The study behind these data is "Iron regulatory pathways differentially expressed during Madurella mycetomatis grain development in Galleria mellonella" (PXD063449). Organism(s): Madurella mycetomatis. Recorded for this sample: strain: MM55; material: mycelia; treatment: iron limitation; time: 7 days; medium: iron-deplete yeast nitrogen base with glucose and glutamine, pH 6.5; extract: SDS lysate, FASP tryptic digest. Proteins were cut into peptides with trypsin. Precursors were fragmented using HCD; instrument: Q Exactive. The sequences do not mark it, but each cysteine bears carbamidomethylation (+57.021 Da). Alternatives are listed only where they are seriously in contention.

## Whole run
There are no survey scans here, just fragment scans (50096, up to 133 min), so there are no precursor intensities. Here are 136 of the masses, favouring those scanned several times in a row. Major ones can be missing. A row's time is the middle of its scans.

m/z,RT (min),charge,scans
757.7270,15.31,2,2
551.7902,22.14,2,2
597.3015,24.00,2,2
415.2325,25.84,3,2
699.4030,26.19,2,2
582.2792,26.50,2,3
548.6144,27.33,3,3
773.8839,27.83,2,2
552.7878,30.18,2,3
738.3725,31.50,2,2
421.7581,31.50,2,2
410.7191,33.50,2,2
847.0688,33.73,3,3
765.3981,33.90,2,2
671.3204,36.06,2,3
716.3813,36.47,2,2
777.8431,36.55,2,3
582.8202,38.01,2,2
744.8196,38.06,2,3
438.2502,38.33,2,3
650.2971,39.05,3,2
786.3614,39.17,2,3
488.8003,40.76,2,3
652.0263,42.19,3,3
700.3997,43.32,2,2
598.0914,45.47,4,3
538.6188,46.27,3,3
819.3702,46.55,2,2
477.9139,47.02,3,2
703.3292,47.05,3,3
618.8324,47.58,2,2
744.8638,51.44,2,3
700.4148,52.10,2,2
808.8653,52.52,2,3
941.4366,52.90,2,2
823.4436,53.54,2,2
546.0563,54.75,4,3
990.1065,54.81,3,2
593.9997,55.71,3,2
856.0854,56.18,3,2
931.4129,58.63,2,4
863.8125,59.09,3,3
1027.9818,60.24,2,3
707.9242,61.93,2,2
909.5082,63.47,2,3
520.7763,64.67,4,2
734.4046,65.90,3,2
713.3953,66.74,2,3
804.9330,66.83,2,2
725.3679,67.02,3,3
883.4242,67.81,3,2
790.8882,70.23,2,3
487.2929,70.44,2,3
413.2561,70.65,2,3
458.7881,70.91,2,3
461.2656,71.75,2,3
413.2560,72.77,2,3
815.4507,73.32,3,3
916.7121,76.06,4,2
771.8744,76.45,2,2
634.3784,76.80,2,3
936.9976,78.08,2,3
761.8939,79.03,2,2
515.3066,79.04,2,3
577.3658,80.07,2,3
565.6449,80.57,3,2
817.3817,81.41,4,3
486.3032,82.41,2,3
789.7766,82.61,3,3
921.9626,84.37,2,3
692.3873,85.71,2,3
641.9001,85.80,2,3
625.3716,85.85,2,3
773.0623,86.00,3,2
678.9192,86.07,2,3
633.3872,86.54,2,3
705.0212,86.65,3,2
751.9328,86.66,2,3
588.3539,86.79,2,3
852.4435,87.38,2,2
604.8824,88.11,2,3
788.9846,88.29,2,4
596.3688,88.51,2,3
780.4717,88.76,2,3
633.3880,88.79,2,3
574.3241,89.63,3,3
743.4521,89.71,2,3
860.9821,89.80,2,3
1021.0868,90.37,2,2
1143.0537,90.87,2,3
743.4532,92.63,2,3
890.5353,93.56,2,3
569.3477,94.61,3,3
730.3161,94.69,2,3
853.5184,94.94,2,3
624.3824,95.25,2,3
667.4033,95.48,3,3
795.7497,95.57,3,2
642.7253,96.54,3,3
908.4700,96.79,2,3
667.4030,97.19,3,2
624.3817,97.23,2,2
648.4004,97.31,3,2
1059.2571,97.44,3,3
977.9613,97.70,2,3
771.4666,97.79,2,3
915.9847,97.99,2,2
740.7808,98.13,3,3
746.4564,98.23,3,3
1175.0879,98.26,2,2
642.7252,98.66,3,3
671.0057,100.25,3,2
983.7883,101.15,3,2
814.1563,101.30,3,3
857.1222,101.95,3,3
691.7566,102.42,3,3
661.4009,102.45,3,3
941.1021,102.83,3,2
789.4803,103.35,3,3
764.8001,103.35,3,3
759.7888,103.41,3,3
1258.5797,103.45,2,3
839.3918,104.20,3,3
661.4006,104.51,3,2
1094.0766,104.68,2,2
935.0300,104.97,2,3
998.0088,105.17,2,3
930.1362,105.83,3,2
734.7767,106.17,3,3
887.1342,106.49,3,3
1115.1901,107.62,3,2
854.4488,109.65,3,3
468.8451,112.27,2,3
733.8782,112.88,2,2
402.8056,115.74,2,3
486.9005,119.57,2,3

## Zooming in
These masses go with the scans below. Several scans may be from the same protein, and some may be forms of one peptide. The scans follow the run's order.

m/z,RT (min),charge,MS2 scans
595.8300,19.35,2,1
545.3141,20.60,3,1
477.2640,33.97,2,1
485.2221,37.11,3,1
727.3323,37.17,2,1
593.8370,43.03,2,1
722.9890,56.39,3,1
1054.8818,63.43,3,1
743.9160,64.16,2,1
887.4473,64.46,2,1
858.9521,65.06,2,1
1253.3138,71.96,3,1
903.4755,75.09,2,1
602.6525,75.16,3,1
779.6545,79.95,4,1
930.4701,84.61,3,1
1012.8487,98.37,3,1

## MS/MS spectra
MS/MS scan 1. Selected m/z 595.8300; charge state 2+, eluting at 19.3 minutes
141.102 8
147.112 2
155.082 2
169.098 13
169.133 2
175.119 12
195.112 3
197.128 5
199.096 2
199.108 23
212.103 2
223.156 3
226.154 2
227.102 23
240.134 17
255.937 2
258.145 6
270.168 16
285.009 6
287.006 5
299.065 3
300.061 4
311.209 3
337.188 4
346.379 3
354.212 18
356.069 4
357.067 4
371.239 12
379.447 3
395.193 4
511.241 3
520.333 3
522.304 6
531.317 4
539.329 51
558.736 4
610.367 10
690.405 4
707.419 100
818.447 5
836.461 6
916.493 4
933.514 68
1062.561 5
What each peak is:
141.102	internal-PA-CO
169.098	internal-PA
169.133	internal-PV-CO
175.119	y1
197.128	internal-PV
199.108	internal-EP-CO
227.102	internal-EP
240.134	b2-H2O
258.145	b2
270.168	y5(2+)
337.188	b3-H2O
354.212	y7(2+)
371.239	y3
395.193	internal-PEPA
522.304	y5-NH3
539.329	y5
610.367	y6
707.419	y7
818.447	y8-H2O
836.461	y8
916.493	y9-NH3
933.514	y9
1062.561	y10
Suggested sequence: KEPEPAPAPVR (prob. 0.99)
Source protein: Coronin (MMYC01_204312, A0A175W5J3)

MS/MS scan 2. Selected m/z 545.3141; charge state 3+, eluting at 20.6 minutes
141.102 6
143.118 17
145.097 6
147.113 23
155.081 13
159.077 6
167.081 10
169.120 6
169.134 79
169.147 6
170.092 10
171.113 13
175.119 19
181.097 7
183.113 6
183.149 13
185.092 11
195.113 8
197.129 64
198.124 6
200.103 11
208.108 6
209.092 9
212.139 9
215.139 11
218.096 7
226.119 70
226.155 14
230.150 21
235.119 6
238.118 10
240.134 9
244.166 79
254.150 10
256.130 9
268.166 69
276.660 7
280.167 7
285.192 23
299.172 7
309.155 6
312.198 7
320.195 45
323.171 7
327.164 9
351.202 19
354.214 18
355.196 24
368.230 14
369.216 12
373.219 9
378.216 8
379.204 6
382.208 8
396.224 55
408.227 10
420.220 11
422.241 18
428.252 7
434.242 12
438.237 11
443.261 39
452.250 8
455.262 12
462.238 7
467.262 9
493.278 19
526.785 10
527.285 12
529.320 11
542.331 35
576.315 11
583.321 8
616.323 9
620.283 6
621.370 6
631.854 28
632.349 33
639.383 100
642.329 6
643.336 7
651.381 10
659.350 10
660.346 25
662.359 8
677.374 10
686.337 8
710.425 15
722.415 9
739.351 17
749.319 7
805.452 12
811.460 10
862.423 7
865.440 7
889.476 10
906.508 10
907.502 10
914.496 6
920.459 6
What each peak is:
147.113	y1
212.139	b2-H2O
226.155	y2-H2O
230.150	b2
244.166	y2
268.166	internal-PVA
276.660	b5(2+)
299.172	internal-VAQ
320.195	y6(2+)
323.171	internal-PQP
354.214	y3-H2O
355.196	y3-NH3
369.216	internal-PVAT
396.224	internal-QPVA
422.241	internal-PQPV
438.237	b4-NH3
443.261	y4
455.262	b4
493.278	internal-PQPVA
542.331	y5
631.854	b13(2+)
639.383	y6
651.381	b6
710.425	y7
722.415	b7
805.452	b8-H2O
811.460	y8
906.508	b9-H2O
907.502	b9-NH3
Suggested sequence: TKPQPVATTAPVAQPK (prob. 0.99)
Source protein: Coronin (MMYC01_204312, A0A175W5J3)

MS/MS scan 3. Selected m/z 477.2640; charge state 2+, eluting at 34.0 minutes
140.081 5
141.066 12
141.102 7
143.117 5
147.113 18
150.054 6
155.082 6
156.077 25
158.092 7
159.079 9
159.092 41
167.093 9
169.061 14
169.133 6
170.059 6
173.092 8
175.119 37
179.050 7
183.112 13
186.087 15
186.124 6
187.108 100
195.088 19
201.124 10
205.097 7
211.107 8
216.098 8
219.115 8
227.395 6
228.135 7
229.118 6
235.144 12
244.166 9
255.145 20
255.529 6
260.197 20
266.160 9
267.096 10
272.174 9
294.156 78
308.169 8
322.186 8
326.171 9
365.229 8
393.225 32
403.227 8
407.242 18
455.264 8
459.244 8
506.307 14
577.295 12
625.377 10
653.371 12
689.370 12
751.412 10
What each peak is:
187.108	y2
266.160	a3
294.156	b3
365.229	a4
393.225	b4
407.242	internal-GHVL
506.307	b5
625.377	a6
653.371	b6
Suggested sequence: VGHVLFNPA (prob. 0.98)
Source protein: Coronin (MMYC01_204312, A0A175W5J3)

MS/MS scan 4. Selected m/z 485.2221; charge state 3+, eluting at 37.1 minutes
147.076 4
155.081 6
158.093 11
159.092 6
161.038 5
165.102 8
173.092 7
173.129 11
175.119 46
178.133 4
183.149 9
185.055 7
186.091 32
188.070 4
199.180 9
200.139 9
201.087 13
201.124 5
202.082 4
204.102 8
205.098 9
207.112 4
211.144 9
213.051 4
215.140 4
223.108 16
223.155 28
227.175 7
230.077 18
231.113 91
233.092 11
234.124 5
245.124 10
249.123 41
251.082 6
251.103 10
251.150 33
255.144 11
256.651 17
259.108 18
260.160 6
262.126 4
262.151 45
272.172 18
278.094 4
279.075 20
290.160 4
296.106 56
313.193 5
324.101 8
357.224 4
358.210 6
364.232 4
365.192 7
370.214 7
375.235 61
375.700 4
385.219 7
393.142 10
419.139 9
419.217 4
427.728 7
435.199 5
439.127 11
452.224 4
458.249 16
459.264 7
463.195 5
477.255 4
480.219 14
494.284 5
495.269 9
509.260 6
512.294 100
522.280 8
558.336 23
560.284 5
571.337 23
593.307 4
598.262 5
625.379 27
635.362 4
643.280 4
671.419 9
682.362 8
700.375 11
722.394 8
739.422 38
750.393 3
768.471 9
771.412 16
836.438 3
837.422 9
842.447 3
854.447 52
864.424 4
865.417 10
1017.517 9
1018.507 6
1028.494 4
What each peak is:
158.093	y1-NH3
173.129	internal-IS-CO
175.119	y1
201.124	internal-IS
202.082	internal-DN-CO
223.155	internal-LH-CO
230.077	internal-DN
245.124	y2-NH3
249.123	a2
251.150	internal-LH
256.651	y4(2+)
259.108	b2-H2O
262.151	y2
296.106	internal-CY-CO
313.193	y5(2+)
324.101	internal-CY
357.224	y3-H2O
358.210	y3-NH3
364.232	internal-LHI
365.192	internal-NLH
370.214	y6(2+)
375.235	y3
393.142	internal-YDN
419.139	b3-H2O
419.217	y7-NH3(2+)
427.728	y7(2+)
439.127	internal-CYD
480.219	internal-DNLH
494.284	y4-H2O
495.269	y4-NH3
509.260	y8(2+)
512.294	y4
625.379	y5
722.394	y6-NH3
739.422	y6
836.438	y7-H2O
837.422	y7-NH3
854.447	y7
1017.517	y8
Suggested sequence: EFCYDNLHISR (prob. 0.99)
Source protein: Coronin (MMYC01_204312, A0A175W5J3)

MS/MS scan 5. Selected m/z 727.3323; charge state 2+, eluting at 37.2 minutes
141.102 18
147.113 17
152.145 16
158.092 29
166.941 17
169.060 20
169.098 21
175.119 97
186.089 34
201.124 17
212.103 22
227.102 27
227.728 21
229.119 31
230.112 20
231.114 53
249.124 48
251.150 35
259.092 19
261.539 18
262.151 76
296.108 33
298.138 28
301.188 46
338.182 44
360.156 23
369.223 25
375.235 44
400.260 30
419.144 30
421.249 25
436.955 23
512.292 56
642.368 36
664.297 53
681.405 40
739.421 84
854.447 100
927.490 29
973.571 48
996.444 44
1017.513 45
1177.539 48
The same neutral mass as scan 4, at another charge and at about the same time. The peaks in common include that scan's y1, y2, y3, y4, y6, y7 and y8.
What each peak is:
158.092	y1-NH3
175.119	y1
201.124	internal-IS
249.124	a2
251.150	internal-LH
262.151	y2
338.182	internal-HIS
375.235	y3
512.292	y4
739.421	y6
854.447	y7
1017.513	y8
1177.539	y9
Suggested sequence: EFCYDNLHISR (prob. 0.99)
Source protein: Coronin (MMYC01_204312, A0A175W5J3)

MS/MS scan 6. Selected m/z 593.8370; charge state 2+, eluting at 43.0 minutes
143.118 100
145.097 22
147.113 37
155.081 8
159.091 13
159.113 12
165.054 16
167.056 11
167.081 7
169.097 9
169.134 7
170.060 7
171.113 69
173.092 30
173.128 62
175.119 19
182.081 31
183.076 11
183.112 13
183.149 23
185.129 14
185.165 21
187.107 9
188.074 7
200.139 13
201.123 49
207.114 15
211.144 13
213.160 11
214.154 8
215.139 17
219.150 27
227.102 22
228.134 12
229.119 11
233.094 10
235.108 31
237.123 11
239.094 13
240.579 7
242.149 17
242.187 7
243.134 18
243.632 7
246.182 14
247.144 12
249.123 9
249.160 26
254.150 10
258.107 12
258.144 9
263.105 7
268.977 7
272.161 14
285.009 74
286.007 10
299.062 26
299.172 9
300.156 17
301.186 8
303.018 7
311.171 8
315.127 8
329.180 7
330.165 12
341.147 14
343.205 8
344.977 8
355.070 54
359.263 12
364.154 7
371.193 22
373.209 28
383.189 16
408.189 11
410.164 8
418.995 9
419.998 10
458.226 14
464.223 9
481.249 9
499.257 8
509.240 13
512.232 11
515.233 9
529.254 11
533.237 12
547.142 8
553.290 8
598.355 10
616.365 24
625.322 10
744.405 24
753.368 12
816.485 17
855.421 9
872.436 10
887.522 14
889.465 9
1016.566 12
What each peak is:
143.118	a2
147.113	y1
171.113	b2
246.182	y2
272.161	a3
300.156	b3
330.165	internal-SLE
359.263	y3
371.193	b4
458.226	b5
598.355	y5-H2O
616.365	y5
816.485	y7
887.522	y8
1016.566	y9
Suggested sequence: AVEASLEQIVK (prob. 0.99)
Source protein: Coronin (MMYC01_204312, A0A175W5J3)

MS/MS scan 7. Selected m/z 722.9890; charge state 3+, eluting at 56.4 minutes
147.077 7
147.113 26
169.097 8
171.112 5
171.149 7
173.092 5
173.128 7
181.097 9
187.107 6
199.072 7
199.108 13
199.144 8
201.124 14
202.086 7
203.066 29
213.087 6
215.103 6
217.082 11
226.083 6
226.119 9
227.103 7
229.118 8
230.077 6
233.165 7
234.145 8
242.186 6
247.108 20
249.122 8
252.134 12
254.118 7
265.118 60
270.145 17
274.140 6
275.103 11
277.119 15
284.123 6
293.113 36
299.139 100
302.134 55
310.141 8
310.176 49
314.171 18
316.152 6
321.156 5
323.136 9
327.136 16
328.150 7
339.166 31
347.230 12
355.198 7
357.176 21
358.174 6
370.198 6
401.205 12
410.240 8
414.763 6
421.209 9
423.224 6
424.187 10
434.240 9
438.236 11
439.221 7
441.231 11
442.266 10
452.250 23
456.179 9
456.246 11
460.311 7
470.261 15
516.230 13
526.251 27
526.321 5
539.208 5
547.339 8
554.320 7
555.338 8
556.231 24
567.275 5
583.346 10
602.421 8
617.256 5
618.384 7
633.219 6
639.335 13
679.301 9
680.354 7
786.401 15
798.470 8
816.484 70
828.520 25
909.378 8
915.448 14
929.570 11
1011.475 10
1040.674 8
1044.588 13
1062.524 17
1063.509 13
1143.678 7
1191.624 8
What each peak is:
147.077	y2-NH3(2+)
147.113	y1
299.139	a2
310.176	y2
327.136	b2
358.174	internal-NDK
421.209	y3-H2O
424.187	internal-FEF
439.221	y3
456.179	b3
526.251	y4
639.335	y5
786.401	y6
915.448	y7
1062.524	y8
Suggested sequence: YYEYENDKFEFLSEYK (prob. 0.99)
Source protein: Coronin (MMYC01_204312, A0A175W5J3)

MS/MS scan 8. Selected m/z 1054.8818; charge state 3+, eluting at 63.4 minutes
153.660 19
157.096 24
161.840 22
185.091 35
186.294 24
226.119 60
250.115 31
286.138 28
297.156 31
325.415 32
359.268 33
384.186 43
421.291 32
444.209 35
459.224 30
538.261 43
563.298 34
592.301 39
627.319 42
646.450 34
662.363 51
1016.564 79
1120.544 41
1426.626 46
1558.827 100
What each peak is:
157.096	a2
185.091	b2
226.119	internal-PQ
286.138	internal-PST
297.156	internal-PQA
359.268	y3
384.186	b4
444.209	internal-PSTSA
538.261	b6-H2O
627.319	b7
1016.564	y9
1558.827	y15
Suggested sequence: SPQATAAPVSHAVAASSAPSTSAVEASLEQIVK (prob. 0.60)
Source protein: Coronin (MMYC01_204312, A0A175W5J3), if the peptide is right

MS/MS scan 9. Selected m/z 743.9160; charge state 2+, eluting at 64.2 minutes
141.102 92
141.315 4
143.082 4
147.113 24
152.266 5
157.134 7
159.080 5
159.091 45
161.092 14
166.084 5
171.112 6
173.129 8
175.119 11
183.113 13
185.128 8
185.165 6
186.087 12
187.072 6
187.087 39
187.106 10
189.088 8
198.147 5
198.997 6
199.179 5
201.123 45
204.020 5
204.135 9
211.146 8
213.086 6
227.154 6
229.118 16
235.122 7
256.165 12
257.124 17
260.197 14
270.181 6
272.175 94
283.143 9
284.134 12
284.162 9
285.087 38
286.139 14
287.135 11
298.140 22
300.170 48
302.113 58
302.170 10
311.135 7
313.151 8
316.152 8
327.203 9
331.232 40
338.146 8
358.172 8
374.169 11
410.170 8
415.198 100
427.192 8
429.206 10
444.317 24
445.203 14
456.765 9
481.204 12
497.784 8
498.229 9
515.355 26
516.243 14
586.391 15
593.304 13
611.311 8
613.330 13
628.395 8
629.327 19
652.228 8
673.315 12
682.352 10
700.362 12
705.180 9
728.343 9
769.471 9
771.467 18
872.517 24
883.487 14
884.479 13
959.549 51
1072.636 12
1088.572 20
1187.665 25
What each peak is:
147.113	y1
159.091	imm(W)
256.165	internal-AAI
257.124	internal-GQA
260.197	y2
272.175	a2
284.162	internal-IST-H2O
287.135	internal-TGQ
298.140	internal-DIS-H2O
300.170	b2
302.170	internal-IST
316.152	internal-DIS
327.203	internal-AAIA
331.232	y3
358.172	internal-TGQA
374.169	internal-STGQ
415.198	b3
444.317	y4
515.355	y5
586.391	y6
771.467	y8
872.517	y9
959.549	y10
1072.636	y11
1187.665	y12
Suggested sequence: LWDISTGQAAIALK (prob. 0.99)
Source protein: Coronin (MMYC01_204312, A0A175W5J3)

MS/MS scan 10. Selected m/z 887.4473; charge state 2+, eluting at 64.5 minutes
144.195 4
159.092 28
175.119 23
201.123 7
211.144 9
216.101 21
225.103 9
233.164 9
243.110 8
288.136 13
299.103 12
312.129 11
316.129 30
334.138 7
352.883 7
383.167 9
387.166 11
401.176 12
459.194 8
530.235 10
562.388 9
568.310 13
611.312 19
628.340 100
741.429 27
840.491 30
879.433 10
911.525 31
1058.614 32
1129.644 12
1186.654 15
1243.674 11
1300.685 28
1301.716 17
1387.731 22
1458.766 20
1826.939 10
What each peak is:
159.092	imm(W)
175.119	y1
211.144	internal-IP
243.110	internal-GGGA
288.136	a2
316.129	b2
387.166	b3
401.176	y3-NH3
611.312	y5-NH3
628.340	y5
741.429	y6
840.491	y7
911.525	y8
1129.644	y10
1186.654	y11
1243.674	y12
1300.685	y13
1387.731	y14
1458.766	y15
Suggested sequence: WEASGGGAFAVIPLNER (prob. 0.99)
Source protein: Coronin (MMYC01_204312, A0A175W5J3)

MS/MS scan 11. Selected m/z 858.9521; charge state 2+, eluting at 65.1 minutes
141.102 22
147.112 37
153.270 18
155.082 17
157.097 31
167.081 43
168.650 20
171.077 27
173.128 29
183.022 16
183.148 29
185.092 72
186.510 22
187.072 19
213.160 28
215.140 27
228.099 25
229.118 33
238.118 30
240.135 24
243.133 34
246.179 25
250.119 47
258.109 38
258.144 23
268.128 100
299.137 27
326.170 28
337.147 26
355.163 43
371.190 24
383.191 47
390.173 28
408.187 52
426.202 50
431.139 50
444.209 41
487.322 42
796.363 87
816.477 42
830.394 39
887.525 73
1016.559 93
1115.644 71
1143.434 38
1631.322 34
Relative to scan 6, this peptide measures about 530.23 Da heavier. Shared peaks include that scan's y1, y2, y7, y8 and y9. Shifted by that mass: that scan's b3 to 830.394 (b9 here).
What each peak is:
147.112	y1
238.118	b3-H2O
240.135	internal-SAV-H2O
246.179	y2
258.144	internal-SAV
371.190	internal-LEQ
426.202	b5-H2O
444.209	b5
487.322	y4
816.477	y7
830.394	b9
887.525	y8
1016.559	y9
1115.644	y10
Suggested sequence: SAPSTSAVEASLEQIVK (prob. 0.98)
Source protein: Coronin (MMYC01_204312, A0A175W5J3)

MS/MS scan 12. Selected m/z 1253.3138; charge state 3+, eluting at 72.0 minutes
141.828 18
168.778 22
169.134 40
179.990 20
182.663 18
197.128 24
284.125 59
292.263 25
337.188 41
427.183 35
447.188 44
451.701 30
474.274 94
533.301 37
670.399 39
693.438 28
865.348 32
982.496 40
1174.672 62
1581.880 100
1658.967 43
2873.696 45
What each peak is:
284.125	internal-PAD
337.188	internal-PPAA
447.188	internal-PADY
474.274	y4
670.399	y6
1174.672	y12
1581.880	y17
Suggested sequence: IDLESVYDGNAPVEVPADYKPPAAAPAPAPAPVPVMK at M+1 (prob. 0.60)
Source protein: Coronin (MMYC01_204312, A0A175W5J3), if the peptide is right

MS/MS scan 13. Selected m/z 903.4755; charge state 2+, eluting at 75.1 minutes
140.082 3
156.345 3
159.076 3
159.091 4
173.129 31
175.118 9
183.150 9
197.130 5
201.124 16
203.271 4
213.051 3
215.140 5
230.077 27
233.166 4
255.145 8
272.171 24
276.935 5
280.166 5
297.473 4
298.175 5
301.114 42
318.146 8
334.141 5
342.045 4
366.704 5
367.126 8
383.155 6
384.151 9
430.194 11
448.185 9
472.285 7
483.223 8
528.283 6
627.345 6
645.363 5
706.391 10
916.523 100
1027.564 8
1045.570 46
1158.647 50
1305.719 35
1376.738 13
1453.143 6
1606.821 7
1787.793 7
What each peak is:
173.129	a2
175.118	y1
197.130	internal-VP
201.124	b2
230.077	internal-ND
255.145	y2-NH3
272.171	y2
280.166	internal-PIS-H2O
298.175	internal-PIS
301.114	internal-NDA
334.141	internal-DAF
430.194	b4
472.285	y4
483.223	b5-H2O
645.363	internal-PISFTV
706.391	y6
916.523	y8
1027.564	y9-H2O
1045.570	y9
1158.647	y10
1305.719	y11
1376.738	y12
Suggested sequence: TVNDAFIEPISFTVPR (prob. 0.99)
Source protein: Coronin (MMYC01_204312, A0A175W5J3)

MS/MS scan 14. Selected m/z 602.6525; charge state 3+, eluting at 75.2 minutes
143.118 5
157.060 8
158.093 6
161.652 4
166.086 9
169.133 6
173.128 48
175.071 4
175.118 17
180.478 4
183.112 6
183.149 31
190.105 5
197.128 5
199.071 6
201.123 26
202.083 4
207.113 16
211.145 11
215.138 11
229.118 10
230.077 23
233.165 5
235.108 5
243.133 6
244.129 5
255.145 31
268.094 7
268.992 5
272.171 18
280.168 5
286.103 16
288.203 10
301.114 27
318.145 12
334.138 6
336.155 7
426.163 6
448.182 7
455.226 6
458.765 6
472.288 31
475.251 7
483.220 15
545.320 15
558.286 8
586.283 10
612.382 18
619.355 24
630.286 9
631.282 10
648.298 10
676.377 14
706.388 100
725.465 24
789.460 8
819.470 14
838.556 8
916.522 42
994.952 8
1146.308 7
Same neutral mass as scan 13, in a different charge state and at about the same time. Shared peaks include scan 13's b2, y1, y2, y4, y6 and y8.
What each peak is:
158.093	y1-NH3
169.133	internal-VP-CO
173.128	a2
175.118	y1
183.112	b2-H2O
183.149	internal-PI-CO
197.128	internal-VP
201.123	b2
202.083	internal-ND-CO
207.113	internal-SF-CO
211.145	internal-PI
215.138	internal-IE-CO
230.077	internal-ND
235.108	internal-SF
243.133	internal-IE
255.145	y2-NH3
272.171	y2
301.114	internal-NDA
318.145	internal-SFT-H2O
334.138	internal-DAF
336.155	internal-SFT
448.182	internal-NDAF
458.765	y8(2+)
472.288	y4
483.220	b5-H2O
619.355	y5
630.286	b6-H2O
648.298	b6
706.388	y6
819.470	y7
916.522	y8
Suggested sequence: TVNDAFIEPISFTVPR (prob. 0.99)
Source protein: Coronin (MMYC01_204312, A0A175W5J3)

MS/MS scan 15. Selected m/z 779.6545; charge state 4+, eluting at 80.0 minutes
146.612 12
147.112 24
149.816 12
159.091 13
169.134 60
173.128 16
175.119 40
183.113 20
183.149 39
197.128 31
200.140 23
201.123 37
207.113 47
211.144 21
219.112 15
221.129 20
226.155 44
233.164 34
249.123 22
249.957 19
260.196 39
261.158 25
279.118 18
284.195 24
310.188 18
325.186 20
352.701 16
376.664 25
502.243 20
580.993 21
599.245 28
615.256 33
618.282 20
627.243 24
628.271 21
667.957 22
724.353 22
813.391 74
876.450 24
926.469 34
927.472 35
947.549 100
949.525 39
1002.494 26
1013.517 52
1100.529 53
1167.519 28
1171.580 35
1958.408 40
What each peak is: -
Suggested sequence: no confident match

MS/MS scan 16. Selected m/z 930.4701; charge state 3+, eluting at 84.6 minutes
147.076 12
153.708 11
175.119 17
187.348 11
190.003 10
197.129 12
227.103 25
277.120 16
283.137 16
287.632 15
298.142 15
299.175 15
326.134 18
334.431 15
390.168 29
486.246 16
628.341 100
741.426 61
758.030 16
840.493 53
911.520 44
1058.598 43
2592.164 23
Against scan 10, this peptide measures about 1015.51 Da heavier. Shared peaks include scan 10's y1, y5, y6 and y7.
What each peak is:
175.119	y1
227.103	internal-PE
390.168	internal-PEY
628.341	y5
741.426	y6
840.493	y7
1058.598	y9
Suggested sequence: VNPEYLSVNWEASGGGAFAVIPLNER (prob. 0.60)
Source protein: Coronin (MMYC01_204312, A0A175W5J3), if the peptide is right

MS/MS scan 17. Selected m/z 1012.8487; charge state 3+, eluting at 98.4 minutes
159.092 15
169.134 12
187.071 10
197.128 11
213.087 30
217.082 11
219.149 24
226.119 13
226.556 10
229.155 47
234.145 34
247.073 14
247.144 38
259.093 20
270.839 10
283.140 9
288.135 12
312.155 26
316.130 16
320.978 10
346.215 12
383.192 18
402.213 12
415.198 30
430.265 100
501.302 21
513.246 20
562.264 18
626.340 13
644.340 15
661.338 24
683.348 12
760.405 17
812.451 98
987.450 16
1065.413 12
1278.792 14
What each peak is:
159.092	imm(W)
169.134	internal-VP-CO
187.071	internal-DA
197.128	internal-VP
213.087	internal-PD
217.082	internal-TD
219.149	a2
226.119	internal-PQ
234.145	y2
247.144	b2
259.093	internal-EE
283.140	internal-PQG
288.135	internal-WE-CO
312.155	internal-PDV
316.130	internal-WE
346.215	b3
383.192	internal-PDVA
415.198	internal-VWE
430.265	y4
501.302	y5
562.264	internal-FVWE
644.340	internal-PQGFTL
661.338	b5
760.405	b6
812.451	y8
Suggested sequence: VFVWEVPQGFTLYTDAEEIPDVAPVSK (prob. 0.90)
Source protein: Coronin (MMYC01_204312, A0A175W5J3)

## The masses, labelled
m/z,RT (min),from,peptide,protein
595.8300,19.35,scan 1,KEPEPAPAPVR,Coronin (A0A175W5J3)
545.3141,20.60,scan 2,TKPQPVATTAPVAQPK,Coronin (A0A175W5J3)
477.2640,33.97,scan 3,VGHVLFNPA,Coronin (A0A175W5J3)
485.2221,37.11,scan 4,EFCYDNLHISR,Coronin (A0A175W5J3)
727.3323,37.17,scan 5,EFCYDNLHISR,Coronin (A0A175W5J3)
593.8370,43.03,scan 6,AVEASLEQIVK,Coronin (A0A175W5J3)
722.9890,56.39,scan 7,YYEYENDKFEFLSEYK,Coronin (A0A175W5J3)
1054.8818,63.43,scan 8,SPQATAAPVSHAVAASSAPSTSAVEASLEQIVK (uncertain),"Coronin (A0A175W5J3), if the peptide is right"
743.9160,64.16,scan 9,LWDISTGQAAIALK,Coronin (A0A175W5J3)
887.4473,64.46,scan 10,WEASGGGAFAVIPLNER,Coronin (A0A175W5J3)
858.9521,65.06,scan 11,SAPSTSAVEASLEQIVK,Coronin (A0A175W5J3)
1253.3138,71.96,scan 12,IDLESVYDGNAPVEVPADYKPPAAAPAPAPAPVPVMK at M+1 (uncertain),"Coronin (A0A175W5J3), if the peptide is right"
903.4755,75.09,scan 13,TVNDAFIEPISFTVPR,Coronin (A0A175W5J3)
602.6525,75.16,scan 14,TVNDAFIEPISFTVPR,Coronin (A0A175W5J3)
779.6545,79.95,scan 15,unlabelled,-
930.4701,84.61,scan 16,VNPEYLSVNWEASGGGAFAVIPLNER (uncertain),"Coronin (A0A175W5J3), if the peptide is right"
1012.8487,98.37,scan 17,VFVWEVPQGFTLYTDAEEIPDVAPVSK,Coronin (A0A175W5J3)

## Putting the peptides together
- Scans 1, 2, 3, 4, 5, 6, 7, 9, 10, 11, 13, 14 and 17: 11 peptides of Coronin (MMYC01_204312, A0A175W5J3). These scans cover residues 22-32, 51-67, 106-132, 140-148, 164-177, 297-312, 341-356, 429-439, 493-508 and 531-547 of its 607 residues. Scans 8, 12 and 16 may belong here too.